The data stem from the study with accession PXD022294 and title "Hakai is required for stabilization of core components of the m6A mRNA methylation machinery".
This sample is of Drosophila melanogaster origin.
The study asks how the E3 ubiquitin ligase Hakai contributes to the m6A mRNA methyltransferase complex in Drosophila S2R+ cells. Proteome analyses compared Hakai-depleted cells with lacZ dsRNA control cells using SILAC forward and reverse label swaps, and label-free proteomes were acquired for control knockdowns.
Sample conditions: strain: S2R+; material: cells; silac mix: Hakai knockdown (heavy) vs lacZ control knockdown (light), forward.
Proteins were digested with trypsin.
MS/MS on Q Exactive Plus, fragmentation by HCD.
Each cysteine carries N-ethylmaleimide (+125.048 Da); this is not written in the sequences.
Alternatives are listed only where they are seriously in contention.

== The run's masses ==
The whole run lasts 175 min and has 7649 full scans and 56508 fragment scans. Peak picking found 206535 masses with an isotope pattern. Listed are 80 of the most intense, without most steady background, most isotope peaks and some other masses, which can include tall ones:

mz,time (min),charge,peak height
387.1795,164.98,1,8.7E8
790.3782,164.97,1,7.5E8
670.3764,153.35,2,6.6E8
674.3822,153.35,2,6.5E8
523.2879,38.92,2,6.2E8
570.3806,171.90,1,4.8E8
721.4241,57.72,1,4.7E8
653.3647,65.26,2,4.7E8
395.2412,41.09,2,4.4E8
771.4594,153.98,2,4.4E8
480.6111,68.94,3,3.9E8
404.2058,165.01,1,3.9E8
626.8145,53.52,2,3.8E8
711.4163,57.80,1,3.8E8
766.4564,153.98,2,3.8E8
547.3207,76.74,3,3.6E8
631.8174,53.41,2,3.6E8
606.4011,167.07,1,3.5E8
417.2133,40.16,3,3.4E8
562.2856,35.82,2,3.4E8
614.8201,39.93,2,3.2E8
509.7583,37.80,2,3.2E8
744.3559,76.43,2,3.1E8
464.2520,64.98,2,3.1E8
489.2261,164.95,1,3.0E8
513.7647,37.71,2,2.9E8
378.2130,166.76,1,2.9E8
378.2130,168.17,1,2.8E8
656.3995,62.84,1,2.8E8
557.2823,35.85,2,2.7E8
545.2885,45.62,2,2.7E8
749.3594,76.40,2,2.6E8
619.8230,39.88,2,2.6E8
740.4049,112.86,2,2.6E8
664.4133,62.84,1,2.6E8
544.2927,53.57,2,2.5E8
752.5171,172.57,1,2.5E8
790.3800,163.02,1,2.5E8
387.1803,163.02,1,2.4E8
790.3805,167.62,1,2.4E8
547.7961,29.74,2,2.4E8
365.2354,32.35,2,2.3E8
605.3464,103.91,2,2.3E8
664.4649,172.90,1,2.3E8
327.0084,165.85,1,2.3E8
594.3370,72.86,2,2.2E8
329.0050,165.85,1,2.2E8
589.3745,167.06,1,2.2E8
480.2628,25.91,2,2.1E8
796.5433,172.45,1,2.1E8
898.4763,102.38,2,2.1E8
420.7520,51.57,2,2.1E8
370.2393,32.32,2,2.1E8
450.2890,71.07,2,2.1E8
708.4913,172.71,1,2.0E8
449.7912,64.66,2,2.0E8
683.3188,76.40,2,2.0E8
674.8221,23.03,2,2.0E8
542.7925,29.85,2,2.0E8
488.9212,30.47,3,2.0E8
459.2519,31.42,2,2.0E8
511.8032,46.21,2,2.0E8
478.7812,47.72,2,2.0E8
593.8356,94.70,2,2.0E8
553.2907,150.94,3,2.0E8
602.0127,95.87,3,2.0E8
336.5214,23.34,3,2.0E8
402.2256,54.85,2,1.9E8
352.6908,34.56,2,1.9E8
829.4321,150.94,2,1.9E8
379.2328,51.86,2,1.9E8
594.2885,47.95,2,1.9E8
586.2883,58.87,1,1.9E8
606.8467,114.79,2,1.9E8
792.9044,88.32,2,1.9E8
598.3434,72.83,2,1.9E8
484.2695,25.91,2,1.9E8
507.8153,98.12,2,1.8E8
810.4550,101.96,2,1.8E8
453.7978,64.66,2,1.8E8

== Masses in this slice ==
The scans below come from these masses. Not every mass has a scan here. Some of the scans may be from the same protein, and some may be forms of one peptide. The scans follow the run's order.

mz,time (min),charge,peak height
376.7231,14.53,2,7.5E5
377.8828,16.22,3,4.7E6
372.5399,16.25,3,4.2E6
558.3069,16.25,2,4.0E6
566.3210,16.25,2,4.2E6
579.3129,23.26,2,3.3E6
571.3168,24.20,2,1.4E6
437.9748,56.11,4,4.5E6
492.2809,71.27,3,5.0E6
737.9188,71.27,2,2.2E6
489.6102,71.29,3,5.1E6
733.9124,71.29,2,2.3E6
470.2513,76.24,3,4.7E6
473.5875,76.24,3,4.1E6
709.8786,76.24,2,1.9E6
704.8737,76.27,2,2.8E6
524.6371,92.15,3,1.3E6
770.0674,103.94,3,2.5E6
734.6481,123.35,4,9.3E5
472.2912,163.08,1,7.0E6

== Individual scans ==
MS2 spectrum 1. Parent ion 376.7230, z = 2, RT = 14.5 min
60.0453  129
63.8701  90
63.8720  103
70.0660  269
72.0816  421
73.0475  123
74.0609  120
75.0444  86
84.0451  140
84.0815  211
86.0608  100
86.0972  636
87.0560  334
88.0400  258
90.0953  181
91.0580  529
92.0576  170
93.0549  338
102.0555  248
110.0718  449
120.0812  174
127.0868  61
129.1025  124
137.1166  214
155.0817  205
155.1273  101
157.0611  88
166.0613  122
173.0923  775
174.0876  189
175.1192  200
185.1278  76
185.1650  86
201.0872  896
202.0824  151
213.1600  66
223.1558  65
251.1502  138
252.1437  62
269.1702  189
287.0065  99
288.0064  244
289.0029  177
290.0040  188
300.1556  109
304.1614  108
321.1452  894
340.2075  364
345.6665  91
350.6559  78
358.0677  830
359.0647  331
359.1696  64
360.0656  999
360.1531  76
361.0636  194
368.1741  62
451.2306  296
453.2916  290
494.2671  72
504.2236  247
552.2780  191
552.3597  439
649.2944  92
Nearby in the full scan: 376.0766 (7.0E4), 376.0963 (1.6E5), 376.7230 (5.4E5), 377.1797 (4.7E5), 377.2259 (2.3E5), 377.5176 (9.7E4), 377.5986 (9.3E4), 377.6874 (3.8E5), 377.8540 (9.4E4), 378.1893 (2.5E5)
Ion assignments:
155.1273,y1 +K(+8.01)
269.1702,y2 +N
340.2075,y3 +A
453.2916,y4 +I
552.3597,y5 +V
201.0872,b2 +AE
300.1556,b3 +V
137.1166,y1-H2O
252.1437,y2-NH3
173.0923,a2
72.0816,immonium V
84.0451,immonium E-H2O
86.0972,immonium L/I
87.0560,immonium N
102.0555,immonium E
Possible sequences: {"AEVIANK(+8.01)": "99%"}

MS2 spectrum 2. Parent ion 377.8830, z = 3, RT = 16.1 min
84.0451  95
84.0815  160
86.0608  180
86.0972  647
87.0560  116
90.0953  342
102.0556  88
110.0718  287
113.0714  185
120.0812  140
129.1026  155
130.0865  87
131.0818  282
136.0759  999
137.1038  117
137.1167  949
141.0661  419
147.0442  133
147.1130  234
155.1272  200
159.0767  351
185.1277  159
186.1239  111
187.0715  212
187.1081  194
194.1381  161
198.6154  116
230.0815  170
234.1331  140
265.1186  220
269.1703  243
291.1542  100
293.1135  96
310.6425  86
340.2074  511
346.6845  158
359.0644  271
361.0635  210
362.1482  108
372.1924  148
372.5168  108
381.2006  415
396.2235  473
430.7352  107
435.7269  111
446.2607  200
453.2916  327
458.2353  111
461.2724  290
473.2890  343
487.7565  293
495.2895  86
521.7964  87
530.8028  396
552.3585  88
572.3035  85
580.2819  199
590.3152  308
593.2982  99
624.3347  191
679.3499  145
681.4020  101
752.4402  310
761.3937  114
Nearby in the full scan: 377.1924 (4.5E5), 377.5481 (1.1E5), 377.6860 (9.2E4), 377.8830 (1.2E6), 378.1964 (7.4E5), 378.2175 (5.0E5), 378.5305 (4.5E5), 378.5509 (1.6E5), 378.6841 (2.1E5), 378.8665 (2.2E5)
Relative to scan 1, the neutral mass is about 379.20 Da heavier. Recurring here: scan 1's y1, y2, y3, y4 and y5. Shifted by that mass: scan 1's b2 to 580.2819 (b6 here), b3 to 679.3499 (b7 here).
Ion assignments:
155.1272,y1 +K(+8.01)
269.1703,y2 +N
340.2074,y3 +A
453.2916,y4 +I
552.3585,y5 +V
681.4020,y6 +E
752.4402,y7 +A
473.2890,y9^2 +GK(+8.01)
530.8028,y10^2 +D
187.0715,b2 +AD
580.2819,b6
679.3499,b7 +V
137.1167,y1-H2O
521.7964,y10-H2O^2
159.0767,a2
84.0451,immonium E-H2O
86.0972,immonium L/I
87.0560,immonium N
102.0556,immonium E
Possible sequences: {"ADGK(+8.01)AEVIANK(+8.01)": "99%"}

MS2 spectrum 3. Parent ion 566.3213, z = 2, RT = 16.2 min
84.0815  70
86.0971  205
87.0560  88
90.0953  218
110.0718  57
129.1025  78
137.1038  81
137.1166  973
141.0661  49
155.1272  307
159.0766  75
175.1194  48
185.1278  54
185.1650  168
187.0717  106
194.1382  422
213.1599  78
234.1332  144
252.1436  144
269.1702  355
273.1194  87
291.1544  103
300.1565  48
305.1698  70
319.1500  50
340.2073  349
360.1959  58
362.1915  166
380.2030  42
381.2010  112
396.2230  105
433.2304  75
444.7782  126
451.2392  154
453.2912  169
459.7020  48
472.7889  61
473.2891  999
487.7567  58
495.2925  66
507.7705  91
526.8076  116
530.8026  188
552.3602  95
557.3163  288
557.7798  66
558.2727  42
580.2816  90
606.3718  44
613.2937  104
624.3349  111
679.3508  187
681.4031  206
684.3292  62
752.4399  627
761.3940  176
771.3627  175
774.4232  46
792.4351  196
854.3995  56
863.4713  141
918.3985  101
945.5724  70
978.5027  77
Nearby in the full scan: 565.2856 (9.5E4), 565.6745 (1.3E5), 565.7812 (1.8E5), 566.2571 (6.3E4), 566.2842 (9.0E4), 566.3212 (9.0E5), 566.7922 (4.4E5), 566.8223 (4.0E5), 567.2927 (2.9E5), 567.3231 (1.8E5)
Same neutral mass as scan 2, at another charge and at about the same time. The peaks in common include that scan's y2, y3, y4, y5, y6, y7, y9^2 and y10^2.
Ion assignments:
155.1272,y1 +K(+8.01)
269.1702,y2 +N
340.2073,y3 +A
453.2912,y4 +I
552.3602,y5 +V
681.4031,y6 +E
752.4399,y7 +A
444.7782,y8^2 +K(+8.01)
945.5724,y9 +G
473.2891,y9^2
530.8026,y10^2 +D
187.0717,b2 +AD
380.2030,b4 +GK(+8.01)
451.2392,b5 +A
580.2816,b6 +E
679.3508,b7 +V
792.4351,b8 +I
863.4713,b9 +A
137.1166,y1-H2O
252.1436,y2-NH3
362.1915,b4-H2O
433.2304,b5-H2O
774.4232,b8-H2O
159.0766,a2
557.3163,precursor-H2O^2
185.1278,IA internal
185.1650,VI-CO internal
194.1382,GK(+8.01) internal
213.1599,VI internal
300.1565,AEV internal
86.0971,immonium L/I
87.0560,immonium N
Possible sequences: {"ADGK(+8.01)AEVIANK(+8.01)": "99%"}

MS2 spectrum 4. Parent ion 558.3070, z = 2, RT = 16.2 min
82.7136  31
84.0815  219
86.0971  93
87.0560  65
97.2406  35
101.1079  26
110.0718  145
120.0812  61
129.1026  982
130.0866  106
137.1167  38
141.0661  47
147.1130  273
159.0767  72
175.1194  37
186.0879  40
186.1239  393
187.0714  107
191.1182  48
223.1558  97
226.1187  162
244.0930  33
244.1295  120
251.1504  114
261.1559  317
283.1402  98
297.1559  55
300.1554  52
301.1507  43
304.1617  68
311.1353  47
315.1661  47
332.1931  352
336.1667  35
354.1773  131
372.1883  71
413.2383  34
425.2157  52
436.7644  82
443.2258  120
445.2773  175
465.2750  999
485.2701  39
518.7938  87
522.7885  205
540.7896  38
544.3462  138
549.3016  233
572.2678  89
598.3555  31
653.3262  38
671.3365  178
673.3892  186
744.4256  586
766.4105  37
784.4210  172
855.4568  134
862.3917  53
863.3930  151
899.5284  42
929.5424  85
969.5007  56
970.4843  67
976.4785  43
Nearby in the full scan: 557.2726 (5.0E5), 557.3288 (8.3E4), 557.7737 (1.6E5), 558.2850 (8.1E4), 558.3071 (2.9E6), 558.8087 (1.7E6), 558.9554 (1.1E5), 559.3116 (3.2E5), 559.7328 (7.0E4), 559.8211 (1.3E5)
Relative to scan 2, this peptide measures about 16.03 Da lighter. The peaks in common include that scan's b2. Moved by the same mass, divided by the ion's charge: that scan's y9^2 to 465.2750, y10^2 to 522.7885.
Ion assignments:
147.1130,y1 +K
261.1559,y2 +N
332.1931,y3 +A
445.2773,y4 +I
544.3462,y5 +V
673.3892,y6 +E
744.4256,y7 +A
436.7644,y8^2 +K
929.5424,y9 +G
465.2750,y9^2
522.7885,y10^2 +D
187.0714,b2 +AD
244.0930,b3 +G
372.1883,b4 +K
443.2258,b5 +A
572.2678,b6 +E
671.3365,b7 +V
784.4210,b8 +I
855.4568,b9 +A
969.5007,b10 +N
129.1026,y1-H2O
130.0866,y1-NH3
244.1295,y2-NH3
315.1661,y3-NH3
354.1773,b4-H2O
425.2157,b5-H2O
653.3262,b7-H2O
766.4105,b8-H2O
159.0767,a2
549.3016,precursor-H2O^2
186.0879,AN internal
186.1239,GK internal
300.1554,AEV internal
301.1507,DGK internal
413.2383,AEVI internal
84.0815,immonium K-NH3
86.0971,immonium L/I
87.0560,immonium N
101.1079,immonium K
Possible sequences: {"ADGKAEVIANK": "99%"}

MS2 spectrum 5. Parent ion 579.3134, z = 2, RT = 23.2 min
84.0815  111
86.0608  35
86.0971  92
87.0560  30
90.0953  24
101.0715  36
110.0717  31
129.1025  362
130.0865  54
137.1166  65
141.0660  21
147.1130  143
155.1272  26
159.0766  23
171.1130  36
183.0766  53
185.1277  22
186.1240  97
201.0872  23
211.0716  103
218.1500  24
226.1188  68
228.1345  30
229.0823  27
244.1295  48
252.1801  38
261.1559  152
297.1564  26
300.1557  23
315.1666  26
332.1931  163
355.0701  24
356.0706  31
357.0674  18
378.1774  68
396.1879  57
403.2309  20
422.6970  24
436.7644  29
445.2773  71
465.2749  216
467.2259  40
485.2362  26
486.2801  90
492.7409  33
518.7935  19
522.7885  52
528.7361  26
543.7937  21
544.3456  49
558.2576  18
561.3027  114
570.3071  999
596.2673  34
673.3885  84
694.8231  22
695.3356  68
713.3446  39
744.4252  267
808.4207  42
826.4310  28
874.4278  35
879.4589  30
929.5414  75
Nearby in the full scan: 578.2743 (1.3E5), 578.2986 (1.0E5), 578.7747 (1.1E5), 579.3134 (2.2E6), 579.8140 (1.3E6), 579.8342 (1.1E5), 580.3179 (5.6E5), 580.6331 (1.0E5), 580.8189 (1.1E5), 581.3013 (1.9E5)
Compared with scan 4, the neutral mass is about 42.01 Da heavier. The peaks in common include that scan's y4, y5, y6, y7, y8^2, y9, y9^2 and y10^2. Moved by the same mass: scan 4's b2 to 229.0823, b5 to 485.2362, b7 to 713.3446, b8 to 826.4310.
Ion assignments:
147.1130,y1 +K
261.1559,y2 +N
332.1931,y3 +A
445.2773,y4 +I
544.3456,y5 +V
673.3885,y6 +E
744.4252,y7 +A
436.7644,y8^2 +K
929.5414,y9 +G
465.2749,y9^2
522.7885,y10^2 +D
229.0823,b2 +(+42.01)-AD
485.2362,b5 +GKA
713.3446,b7 +EV
826.4310,b8 +I
129.1025,y1-H2O
130.0865,y1-NH3
244.1295,y2-NH3
315.1666,y3-NH3
211.0716,b2-H2O
396.1879,b4-H2O
467.2259,b5-H2O
596.2673,b6-H2O
695.3356,b7-H2O
808.4207,b8-H2O
879.4589,b9-H2O
86.0608,a1
201.0872,a2
570.3071,precursor-H2O^2
185.1277,IA internal
186.1240,GK internal
300.1557,AEV internal
84.0815,immonium K-NH3
86.0971,immonium L/I
87.0560,immonium N
Possible sequences: {"(+42.01)-ADGKAEVIANK": "85%"}

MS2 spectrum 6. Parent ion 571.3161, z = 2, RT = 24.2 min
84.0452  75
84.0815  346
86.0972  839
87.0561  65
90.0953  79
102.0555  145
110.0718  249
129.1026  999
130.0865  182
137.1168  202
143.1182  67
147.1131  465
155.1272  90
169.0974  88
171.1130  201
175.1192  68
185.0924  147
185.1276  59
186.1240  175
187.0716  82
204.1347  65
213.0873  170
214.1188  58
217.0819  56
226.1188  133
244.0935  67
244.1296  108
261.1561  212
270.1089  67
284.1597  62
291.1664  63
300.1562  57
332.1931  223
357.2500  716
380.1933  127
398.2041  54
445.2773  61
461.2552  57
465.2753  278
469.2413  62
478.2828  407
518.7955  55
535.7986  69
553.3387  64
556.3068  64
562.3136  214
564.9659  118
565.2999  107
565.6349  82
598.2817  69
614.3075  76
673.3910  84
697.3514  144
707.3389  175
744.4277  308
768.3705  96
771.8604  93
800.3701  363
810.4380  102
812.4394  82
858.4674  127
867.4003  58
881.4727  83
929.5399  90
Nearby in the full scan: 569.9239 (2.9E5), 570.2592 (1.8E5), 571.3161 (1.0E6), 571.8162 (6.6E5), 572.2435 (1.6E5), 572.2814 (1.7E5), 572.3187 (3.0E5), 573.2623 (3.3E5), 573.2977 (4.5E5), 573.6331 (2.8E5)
Compared with scan 4, the neutral mass is about 26.02 Da heavier. The peaks in common include that scan's y1, y2, y3, y4, y6, y7, y9 and y9^2. Shifted by that mass: that scan's b2 to 213.0873, b3 to 270.1089, b4 to 398.2041, b5 to 469.2413, b6 to 598.2817.
Ion assignments:
147.1131,y1 +K
261.1561,y2 +N
332.1931,y3 +A
445.2773,y4 +I
673.3910,y6 +EV
744.4277,y7 +A
929.5399,y9 +GK
465.2753,y9^2
213.0873,b2 +(+26.02)-AD
270.1089,b3 +G
398.2041,b4 +K
469.2413,b5 +A
598.2817,b6 +E
697.3514,b7 +V
810.4380,b8 +I
881.4727,b9 +A
129.1026,y1-H2O
130.0865,y1-NH3
244.1296,y2-NH3
380.1933,b4-H2O
226.1188,b5-H2O^2
185.0924,a2
562.3136,precursor-H2O^2
185.1276,IA internal
186.1240,GK internal
300.1562,AEV internal
84.0452,immonium E-H2O
84.0815,immonium K-NH3
86.0972,immonium L/I
87.0561,immonium N
102.0555,immonium E
Possible sequences: {"(+26.02)-ADGKAEVIANK": "60%"}

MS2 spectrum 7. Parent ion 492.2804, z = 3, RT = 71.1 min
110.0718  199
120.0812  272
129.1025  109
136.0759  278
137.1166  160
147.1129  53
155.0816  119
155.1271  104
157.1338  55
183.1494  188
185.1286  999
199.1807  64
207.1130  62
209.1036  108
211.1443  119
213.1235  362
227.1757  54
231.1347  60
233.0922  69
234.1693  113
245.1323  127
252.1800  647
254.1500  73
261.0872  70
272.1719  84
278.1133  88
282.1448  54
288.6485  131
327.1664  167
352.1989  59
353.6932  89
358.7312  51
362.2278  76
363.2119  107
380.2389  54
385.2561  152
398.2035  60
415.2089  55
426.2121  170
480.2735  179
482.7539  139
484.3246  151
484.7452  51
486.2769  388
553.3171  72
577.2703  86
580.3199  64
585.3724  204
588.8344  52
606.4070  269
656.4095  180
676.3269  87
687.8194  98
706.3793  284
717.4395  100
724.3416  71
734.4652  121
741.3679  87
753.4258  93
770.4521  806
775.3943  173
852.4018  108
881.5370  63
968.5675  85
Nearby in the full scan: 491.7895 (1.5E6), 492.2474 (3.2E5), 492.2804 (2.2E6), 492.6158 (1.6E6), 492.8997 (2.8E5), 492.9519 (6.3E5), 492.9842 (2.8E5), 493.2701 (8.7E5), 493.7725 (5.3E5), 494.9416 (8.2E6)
Ion assignments:
155.1271,y1 +K(+8.01)
252.1800,y2 +P
380.2389,y3 +Q
606.4070,y5 +LL
734.4652,y6 +Q
881.5370,y7 +F
968.5675,y8 +S
553.3171,y9^2 +H
588.8344,y10^2 +A
741.3679,b7
137.1166,y1-H2O
234.1693,y2-H2O
362.2278,y3-H2O
363.2119,y3-NH3
717.4395,y6-NH3
580.3199,y10-NH3^2
282.1448,b3-NH3
352.1989,b4-H2O
245.1323,b5-H2O^2
577.2703,b6-NH3
288.6485,b6-H2O^2
724.3416,b7-NH3
852.4018,b8-NH3
426.2121,b8-H2O^2
482.7539,b9-H2O^2
486.2769,precursor-H2O^3
110.0718,immonium H
120.0812,immonium F
Possible sequences: {"QAVAHSFQLLQPK(+8.01)": "99%"}

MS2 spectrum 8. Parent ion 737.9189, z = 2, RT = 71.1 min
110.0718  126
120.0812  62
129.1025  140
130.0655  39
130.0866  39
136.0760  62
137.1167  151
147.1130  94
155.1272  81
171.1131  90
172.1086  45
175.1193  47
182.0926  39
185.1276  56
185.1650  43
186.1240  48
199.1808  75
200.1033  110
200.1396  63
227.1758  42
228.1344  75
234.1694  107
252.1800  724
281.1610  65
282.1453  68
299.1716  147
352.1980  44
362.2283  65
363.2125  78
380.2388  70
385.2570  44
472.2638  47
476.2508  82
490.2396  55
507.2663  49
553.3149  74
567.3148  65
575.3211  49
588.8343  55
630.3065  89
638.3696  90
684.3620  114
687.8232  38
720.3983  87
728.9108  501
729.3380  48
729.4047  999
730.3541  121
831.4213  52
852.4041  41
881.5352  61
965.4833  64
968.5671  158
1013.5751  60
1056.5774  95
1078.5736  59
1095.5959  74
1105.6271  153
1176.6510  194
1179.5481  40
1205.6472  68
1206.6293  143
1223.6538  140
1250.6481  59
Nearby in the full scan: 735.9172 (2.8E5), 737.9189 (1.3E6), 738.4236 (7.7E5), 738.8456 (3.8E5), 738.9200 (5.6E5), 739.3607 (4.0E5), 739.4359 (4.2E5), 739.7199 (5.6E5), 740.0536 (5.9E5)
The same neutral mass as scan 7, at another charge and at about the same time. The peaks in common include scan 7's y1, y2, y3, y7, y8, y9^2 and y10^2.
Ion assignments:
155.1272,y1 +K(+8.01)
252.1800,y2 +P
380.2388,y3 +Q
881.5352,y7
968.5671,y8 +S
1105.6271,y9 +H
553.3149,y9^2
588.8343,y10^2 +A
638.3696,y11^2 +V
200.1033,b2 +QA
299.1716,b3 +V
507.2663,b5 +AH
1095.5959,b10
1223.6538,b11 +Q
137.1167,y1-H2O
234.1694,y2-H2O
362.2283,y3-H2O
363.2125,y3-NH3
182.0926,b2-H2O
281.1610,b3-H2O
282.1453,b3-NH3
352.1980,b4-H2O
490.2396,b5-NH3
852.4041,b8-NH3
965.4833,b9-NH3
1078.5736,b10-NH3
1205.6472,b11-H2O
1206.6293,b11-NH3
172.1086,a2
728.9108,precursor-H2O^2
729.4047,precursor-NH3^2
171.1131,AV internal
199.1808,LL-CO internal
227.1758,LL internal
476.2508,SFQL internal
110.0718,immonium H
120.0812,immonium F
Possible sequences: {"QAVAHSFQLLQPK(+8.01)": "99%"}

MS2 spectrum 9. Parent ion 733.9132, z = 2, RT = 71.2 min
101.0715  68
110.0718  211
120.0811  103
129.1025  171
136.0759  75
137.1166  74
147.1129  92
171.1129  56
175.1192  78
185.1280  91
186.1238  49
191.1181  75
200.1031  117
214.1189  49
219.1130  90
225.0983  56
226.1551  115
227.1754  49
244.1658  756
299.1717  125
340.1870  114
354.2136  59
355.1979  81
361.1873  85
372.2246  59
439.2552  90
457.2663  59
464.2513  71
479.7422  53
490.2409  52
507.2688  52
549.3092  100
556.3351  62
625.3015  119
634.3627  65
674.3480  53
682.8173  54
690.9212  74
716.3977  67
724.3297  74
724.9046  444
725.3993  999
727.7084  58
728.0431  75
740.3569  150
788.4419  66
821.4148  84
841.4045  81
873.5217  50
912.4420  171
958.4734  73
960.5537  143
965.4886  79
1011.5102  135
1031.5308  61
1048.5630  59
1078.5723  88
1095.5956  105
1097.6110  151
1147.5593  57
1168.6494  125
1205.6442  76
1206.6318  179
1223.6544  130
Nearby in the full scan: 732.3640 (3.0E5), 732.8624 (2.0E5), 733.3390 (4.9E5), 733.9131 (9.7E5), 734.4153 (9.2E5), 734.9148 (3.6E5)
Relative to scan 7, the neutral mass is about 8.01 Da lighter. Shifted by that mass, divided by the ion's charge: that scan's y2 to 244.1658, y3 to 372.2246, y7 to 873.5217, y8 to 960.5537, y9^2 to 549.3092.
Ion assignments:
147.1129,y1 +K
244.1658,y2 +P
372.2246,y3 +Q
873.5217,y7
960.5537,y8 +S
1097.6110,y9 +H
549.3092,y9^2
1168.6494,y10 +A
634.3627,y11^2 +V
200.1031,b2 +QA
299.1717,b3 +V
507.2688,b5 +AH
1095.5956,b10
1223.6544,b11 +Q
129.1025,y1-H2O
226.1551,y2-H2O
354.2136,y3-H2O
355.1979,y3-NH3
490.2409,b5-NH3
965.4886,b9-NH3
1078.5723,b10-NH3
1205.6442,b11-H2O
1206.6318,b11-NH3
101.0715,a1
724.9046,precursor-H2O^2
725.3993,precursor-NH3^2
171.1129,AV internal
225.0983,HS internal
227.1754,LL internal
110.0718,immonium H
120.0811,immonium F
Possible sequences: {"QAVAHSFQLLQPK": "99%"}

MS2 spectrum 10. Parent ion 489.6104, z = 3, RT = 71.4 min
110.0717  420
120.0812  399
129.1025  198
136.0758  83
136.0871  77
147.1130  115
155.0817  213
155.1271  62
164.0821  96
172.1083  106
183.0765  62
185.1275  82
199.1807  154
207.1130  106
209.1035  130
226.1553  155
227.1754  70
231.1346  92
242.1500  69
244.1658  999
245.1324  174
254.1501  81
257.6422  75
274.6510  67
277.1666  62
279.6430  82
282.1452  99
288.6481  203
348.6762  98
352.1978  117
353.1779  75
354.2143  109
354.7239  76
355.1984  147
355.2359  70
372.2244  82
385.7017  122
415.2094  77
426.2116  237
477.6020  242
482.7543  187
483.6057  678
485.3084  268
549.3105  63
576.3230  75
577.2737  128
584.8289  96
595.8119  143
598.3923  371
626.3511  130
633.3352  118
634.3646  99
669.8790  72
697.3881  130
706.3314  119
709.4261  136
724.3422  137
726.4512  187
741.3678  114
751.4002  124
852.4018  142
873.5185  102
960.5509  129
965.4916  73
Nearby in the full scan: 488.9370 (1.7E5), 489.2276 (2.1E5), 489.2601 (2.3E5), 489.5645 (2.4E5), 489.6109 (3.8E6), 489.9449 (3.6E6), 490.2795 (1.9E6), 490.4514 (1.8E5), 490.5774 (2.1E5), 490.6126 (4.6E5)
The same neutral mass as scan 9, in a different charge state and at about the same time. Recurring here: scan 9's y1, y2, y3, y7, y8, y9^2 and y11^2.
Ion assignments:
147.1130,y1 +K
244.1658,y2 +P
372.2244,y3 +Q
485.3084,y4 +L
598.3923,y5 +L
726.4512,y6 +Q
873.5185,y7 +F
960.5509,y8 +S
549.3105,y9^2 +H
584.8289,y10^2 +A
634.3646,y11^2 +V
669.8790,y12^2 +A
741.3678,b7
129.1025,y1-H2O
226.1553,y2-H2O
354.2143,y3-H2O
355.1984,y3-NH3
709.4261,y6-NH3
183.0765,b2-NH3
282.1452,b3-NH3
352.1978,b4-H2O
353.1779,b4-NH3
245.1324,b5-H2O^2
577.2737,b6-NH3
288.6481,b6-H2O^2
724.3422,b7-NH3
852.4018,b8-NH3
426.2116,b8-H2O^2
965.4916,b9-NH3
482.7543,b9-H2O^2
172.1083,a2
483.6057,precursor-H2O^3
199.1807,LL-CO internal
209.1035,AH internal
227.1754,LL internal
242.1500,QL internal
355.2359,QLL internal
110.0717,immonium H
120.0812,immonium F
Possible sequences: {"QAVAHSFQLLQPK": "99%"}

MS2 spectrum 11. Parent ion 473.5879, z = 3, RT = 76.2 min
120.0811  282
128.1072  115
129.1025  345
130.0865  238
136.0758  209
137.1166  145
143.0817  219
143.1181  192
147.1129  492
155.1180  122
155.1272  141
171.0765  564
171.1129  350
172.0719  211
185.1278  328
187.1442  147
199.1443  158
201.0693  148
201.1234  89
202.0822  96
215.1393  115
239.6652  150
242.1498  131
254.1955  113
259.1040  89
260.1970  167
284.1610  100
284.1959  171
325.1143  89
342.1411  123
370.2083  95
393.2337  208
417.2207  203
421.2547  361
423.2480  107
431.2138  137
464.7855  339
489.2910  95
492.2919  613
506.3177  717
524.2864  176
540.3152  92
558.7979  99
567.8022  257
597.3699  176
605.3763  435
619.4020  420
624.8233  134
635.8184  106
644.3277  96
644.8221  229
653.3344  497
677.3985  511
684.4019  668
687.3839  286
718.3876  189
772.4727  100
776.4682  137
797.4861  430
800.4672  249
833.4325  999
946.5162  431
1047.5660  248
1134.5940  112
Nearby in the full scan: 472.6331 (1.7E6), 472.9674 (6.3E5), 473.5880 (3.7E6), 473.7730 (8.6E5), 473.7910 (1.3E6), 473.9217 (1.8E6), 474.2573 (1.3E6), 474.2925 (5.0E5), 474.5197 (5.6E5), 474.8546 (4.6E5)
Ion assignments:
185.1278,y1 +R(+10.01)
284.1959,y2 +V
421.2547,y3 +H
492.2919,y4 +A
605.3763,y5 +I
833.4325,y6 +C
417.2207,y6^2
946.5162,y7 +L
1047.5660,y8 +T
524.2864,y8^2
1134.5940,y9 +S
567.8022,y9^2
624.8233,y10^2 +N
653.3344,y11^2 +G
171.1129,b2 +IG
558.7979,y9-H2O^2
644.3277,y11-H2O^2
644.8221,y11-NH3^2
143.1181,a2
259.1040,GNS internal
Possible sequences: {"IGNSTLCIAHVR(+10.01)": "99%"}

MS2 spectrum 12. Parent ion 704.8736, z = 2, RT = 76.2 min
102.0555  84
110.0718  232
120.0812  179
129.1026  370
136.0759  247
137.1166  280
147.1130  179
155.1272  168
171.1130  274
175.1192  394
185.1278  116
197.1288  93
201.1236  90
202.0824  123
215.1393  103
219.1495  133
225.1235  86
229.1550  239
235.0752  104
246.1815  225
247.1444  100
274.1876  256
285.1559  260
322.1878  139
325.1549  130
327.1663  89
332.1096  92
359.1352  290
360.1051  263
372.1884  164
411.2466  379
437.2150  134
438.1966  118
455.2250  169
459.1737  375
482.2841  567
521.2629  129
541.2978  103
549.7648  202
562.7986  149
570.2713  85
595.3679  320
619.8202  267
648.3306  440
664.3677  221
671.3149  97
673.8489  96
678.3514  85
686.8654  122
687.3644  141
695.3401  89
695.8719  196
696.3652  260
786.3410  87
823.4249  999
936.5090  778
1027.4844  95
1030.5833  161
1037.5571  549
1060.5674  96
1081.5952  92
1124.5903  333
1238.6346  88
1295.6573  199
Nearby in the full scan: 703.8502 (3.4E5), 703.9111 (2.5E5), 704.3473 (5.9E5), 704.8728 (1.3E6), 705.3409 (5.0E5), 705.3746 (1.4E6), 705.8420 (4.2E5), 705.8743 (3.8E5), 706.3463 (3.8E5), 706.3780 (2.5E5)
Compared with scan 11, this peptide measures about 10.01 Da lighter. Recurring here: that scan's b2. Shifted by that mass: scan 11's y1 to 175.1192, y2 to 274.1876, y3 to 411.2466, y4 to 482.2841, y5 to 595.3679.
Ion assignments:
175.1192,y1 +R
274.1876,y2 +V
411.2466,y3 +H
482.2841,y4 +A
595.3679,y5 +I
823.4249,y6 +C
936.5090,y7 +L
1037.5571,y8 +T
1124.5903,y9 +S
562.7986,y9^2
1238.6346,y10 +N
619.8202,y10^2
1295.6573,y11 +G
648.3306,y11^2
171.1130,b2 +IG
285.1559,b3 +N
372.1884,b4 +S
455.2250,b5-H2O
695.8719,precursor-H2O^2
696.3652,precursor-NH3^2
185.1278,IA internal
197.1288,TL-H2O internal
202.0824,NS internal
215.1393,TL internal
322.1878,IAH internal
110.0718,immonium H
Possible sequences: {"IGNSTLCIAHVR": "99%"}

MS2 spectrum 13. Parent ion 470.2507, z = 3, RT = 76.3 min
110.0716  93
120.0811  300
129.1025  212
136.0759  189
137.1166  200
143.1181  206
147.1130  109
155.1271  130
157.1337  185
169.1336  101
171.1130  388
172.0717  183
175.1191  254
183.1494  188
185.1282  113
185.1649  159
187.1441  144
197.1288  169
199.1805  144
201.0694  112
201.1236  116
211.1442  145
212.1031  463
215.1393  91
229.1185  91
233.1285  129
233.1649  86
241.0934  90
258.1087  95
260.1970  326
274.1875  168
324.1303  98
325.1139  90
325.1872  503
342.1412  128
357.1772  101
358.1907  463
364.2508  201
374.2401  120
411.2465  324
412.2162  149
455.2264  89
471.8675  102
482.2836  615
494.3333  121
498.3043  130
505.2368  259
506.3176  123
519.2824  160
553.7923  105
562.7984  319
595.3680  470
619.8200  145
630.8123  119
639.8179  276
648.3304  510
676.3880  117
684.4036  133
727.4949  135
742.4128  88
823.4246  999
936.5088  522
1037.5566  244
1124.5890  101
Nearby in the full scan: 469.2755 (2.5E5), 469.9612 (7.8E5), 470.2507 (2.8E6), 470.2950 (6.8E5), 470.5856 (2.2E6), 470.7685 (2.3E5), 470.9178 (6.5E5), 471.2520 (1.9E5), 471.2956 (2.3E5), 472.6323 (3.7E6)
The same neutral mass as scan 12, at another charge and at about the same time. The peaks in common include that scan's y5, y6, y7, y8, y9, y9^2, y10^2 and y11^2.
Ion assignments:
175.1191,y1 +R
274.1875,y2 +V
411.2465,y3 +H
482.2836,y4 +A
595.3680,y5 +I
823.4246,y6 +C
412.2162,y6^2
936.5088,y7 +L
1037.5566,y8 +T
519.2824,y8^2
1124.5890,y9 +S
562.7984,y9^2
619.8200,y10^2 +N
648.3304,y11^2 +G
171.1130,b2 +IG
553.7923,y9-H2O^2
639.8179,y11-NH3^2
455.2264,b5-H2O
143.1181,a2
157.1337,IA-CO internal
172.0717,GN internal
185.1282,IA internal
187.1441,TL-CO internal
197.1288,TL-H2O internal
215.1393,TL internal
110.0716,immonium H
Possible sequences: {"IGNSTLCIAHVR": "99%"}

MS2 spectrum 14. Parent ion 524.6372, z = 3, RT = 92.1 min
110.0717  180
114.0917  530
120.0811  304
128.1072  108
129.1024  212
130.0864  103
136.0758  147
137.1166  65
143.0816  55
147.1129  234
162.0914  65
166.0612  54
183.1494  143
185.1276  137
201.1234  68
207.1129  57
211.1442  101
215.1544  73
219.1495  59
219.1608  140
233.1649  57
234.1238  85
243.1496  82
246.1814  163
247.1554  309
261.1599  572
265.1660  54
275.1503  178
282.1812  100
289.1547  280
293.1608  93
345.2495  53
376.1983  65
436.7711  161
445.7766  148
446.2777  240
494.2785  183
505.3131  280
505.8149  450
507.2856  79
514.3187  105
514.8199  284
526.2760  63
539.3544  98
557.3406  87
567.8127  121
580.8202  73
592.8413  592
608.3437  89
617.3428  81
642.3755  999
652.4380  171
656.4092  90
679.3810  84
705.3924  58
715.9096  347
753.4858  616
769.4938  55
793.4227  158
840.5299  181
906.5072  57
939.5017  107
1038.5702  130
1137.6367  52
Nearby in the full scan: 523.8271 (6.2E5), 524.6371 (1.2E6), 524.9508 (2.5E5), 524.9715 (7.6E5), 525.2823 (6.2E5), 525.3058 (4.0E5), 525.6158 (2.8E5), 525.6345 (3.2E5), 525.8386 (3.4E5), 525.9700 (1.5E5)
Ion assignments: none made
Possible sequences: none found

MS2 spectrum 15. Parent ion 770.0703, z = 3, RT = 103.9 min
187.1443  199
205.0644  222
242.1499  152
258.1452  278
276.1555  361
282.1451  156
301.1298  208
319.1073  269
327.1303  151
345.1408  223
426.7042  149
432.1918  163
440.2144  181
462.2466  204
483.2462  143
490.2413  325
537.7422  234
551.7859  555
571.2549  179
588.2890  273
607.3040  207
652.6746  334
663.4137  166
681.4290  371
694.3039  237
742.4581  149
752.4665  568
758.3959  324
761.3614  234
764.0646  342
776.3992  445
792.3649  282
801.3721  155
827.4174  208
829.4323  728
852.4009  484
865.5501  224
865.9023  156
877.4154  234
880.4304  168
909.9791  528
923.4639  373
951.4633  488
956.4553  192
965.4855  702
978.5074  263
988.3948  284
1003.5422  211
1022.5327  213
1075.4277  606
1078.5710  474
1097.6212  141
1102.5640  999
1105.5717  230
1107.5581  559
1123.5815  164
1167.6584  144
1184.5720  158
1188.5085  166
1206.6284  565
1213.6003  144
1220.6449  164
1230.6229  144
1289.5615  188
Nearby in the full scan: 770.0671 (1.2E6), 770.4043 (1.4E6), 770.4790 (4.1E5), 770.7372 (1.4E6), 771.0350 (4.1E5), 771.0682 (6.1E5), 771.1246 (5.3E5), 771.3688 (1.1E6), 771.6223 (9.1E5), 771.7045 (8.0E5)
Ion assignments:
276.1555,y2 +EK
877.4154,y7
1102.5640,y9 +PK
551.7859,y9^2
1230.6229,y10 +Q
909.9791,y15^2
978.5074,y16^2 +H
282.1451,b3 +(-17.03)-QAV
490.2413,b5 +AH
852.4009,b8 +SFQ
426.7042,b8^2
965.4855,b9 +L
483.2462,b9^2
1078.5710,b10 +L
1206.6284,b11 +Q
258.1452,y2-H2O
1213.6003,y10-NH3
607.3040,y10-NH3^2
462.2466,a5
764.0646,precursor-H2O^3
242.1499,AVA internal
Possible sequences: {"(-17.03)-QAVAHSFQLLQPKEELTEEK": "90%"}

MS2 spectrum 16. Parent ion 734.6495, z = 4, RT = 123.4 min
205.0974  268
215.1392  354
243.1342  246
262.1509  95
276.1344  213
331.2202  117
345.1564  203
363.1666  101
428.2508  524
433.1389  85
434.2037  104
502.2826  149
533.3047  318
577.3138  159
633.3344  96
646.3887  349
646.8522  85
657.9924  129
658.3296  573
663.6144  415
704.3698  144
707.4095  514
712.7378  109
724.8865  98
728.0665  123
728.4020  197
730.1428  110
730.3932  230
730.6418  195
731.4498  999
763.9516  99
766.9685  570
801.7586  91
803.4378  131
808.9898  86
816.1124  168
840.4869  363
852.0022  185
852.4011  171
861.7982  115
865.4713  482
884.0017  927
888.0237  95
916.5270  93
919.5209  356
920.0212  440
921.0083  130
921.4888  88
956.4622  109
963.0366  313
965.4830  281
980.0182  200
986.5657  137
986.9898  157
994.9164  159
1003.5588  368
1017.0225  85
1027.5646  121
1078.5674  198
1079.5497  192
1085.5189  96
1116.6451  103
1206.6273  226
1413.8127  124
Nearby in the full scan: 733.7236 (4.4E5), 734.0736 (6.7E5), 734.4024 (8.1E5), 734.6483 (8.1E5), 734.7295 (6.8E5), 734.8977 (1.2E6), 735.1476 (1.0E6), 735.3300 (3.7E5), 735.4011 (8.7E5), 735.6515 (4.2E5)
Compared with scan 15, this peptide measures about 627.38 Da heavier. Shared peaks include scan 15's b8, b9, b10 and b11. Shifted by that mass, divided by the ion's charge: scan 15's y9^2 to 865.4713 (y15^2 here).
Ion assignments:
533.3047,y5
646.3887,y6 +L
865.4713,y15^2
577.3138,y15^3
816.1124,y21^3
861.7982,y22^3 +H
852.4011,b8
965.4830,b9 +L
1078.5674,b10 +L
1206.6273,b11 +Q
1017.0225,b18^2
801.7586,b21^3 +EKL
730.1428,precursor-H2O^4
730.3932,precursor-NH3^4
345.1564,SFQ-H2O internal
363.1666,SFQ internal
730.6418,precursor-NH3^4 13C
Possible sequences: {"(-17.03)-QAVAHSFQLLQPKEELTEEKLSSALR": "90%"}

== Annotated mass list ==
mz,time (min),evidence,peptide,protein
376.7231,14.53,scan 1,AEVIANK(+8.01),LD21269p (Q9VSI1)
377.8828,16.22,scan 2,ADGK(+8.01)AEVIANK(+8.01),LD21269p (Q9VSI1)
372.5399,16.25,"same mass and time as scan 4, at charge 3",ADGKAEVIANK,LD21269p (Q9VSI1)
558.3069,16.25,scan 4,ADGKAEVIANK,LD21269p (Q9VSI1)
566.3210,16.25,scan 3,ADGK(+8.01)AEVIANK(+8.01),LD21269p (Q9VSI1)
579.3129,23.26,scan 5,(+42.01)-ADGKAEVIANK,LD21269p (Q9VSI1)
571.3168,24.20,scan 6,(+26.02)-ADGKAEVIANK (uncertain),"LD21269p (Q9VSI1), if the peptide is right"
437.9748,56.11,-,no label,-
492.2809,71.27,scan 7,QAVAHSFQLLQPK(+8.01),LD21269p (Q9VSI1)
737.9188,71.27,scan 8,QAVAHSFQLLQPK(+8.01),LD21269p (Q9VSI1)
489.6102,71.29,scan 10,QAVAHSFQLLQPK,LD21269p (Q9VSI1)
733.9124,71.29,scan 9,QAVAHSFQLLQPK,LD21269p (Q9VSI1)
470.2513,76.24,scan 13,IGNSTLCIAHVR,LD21269p (Q9VSI1)
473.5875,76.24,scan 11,IGNSTLCIAHVR(+10.01),LD21269p (Q9VSI1)
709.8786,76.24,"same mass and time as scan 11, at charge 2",IGNSTLCIAHVR(+10.01),LD21269p (Q9VSI1)
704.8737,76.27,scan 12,IGNSTLCIAHVR,LD21269p (Q9VSI1)
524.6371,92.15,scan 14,no label,-
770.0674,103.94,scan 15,(-17.03)-QAVAHSFQLLQPKEELTEEK,LD21269p (Q9VSI1)
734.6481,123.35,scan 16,(-17.03)-QAVAHSFQLLQPKEELTEEKLSSALR,LD21269p (Q9VSI1)
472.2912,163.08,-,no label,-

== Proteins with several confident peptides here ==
- Scans 1, 2, 3, 4, 5, 7, 8, 9, 10, 11, 12, 13, 15 and 16: 6 peptides of LD21269p (Dmel\CG7182, Q9VSI1). These scans cover residues 9-31 and 65-90 of its 513 residues. Scan 6 may belong here too.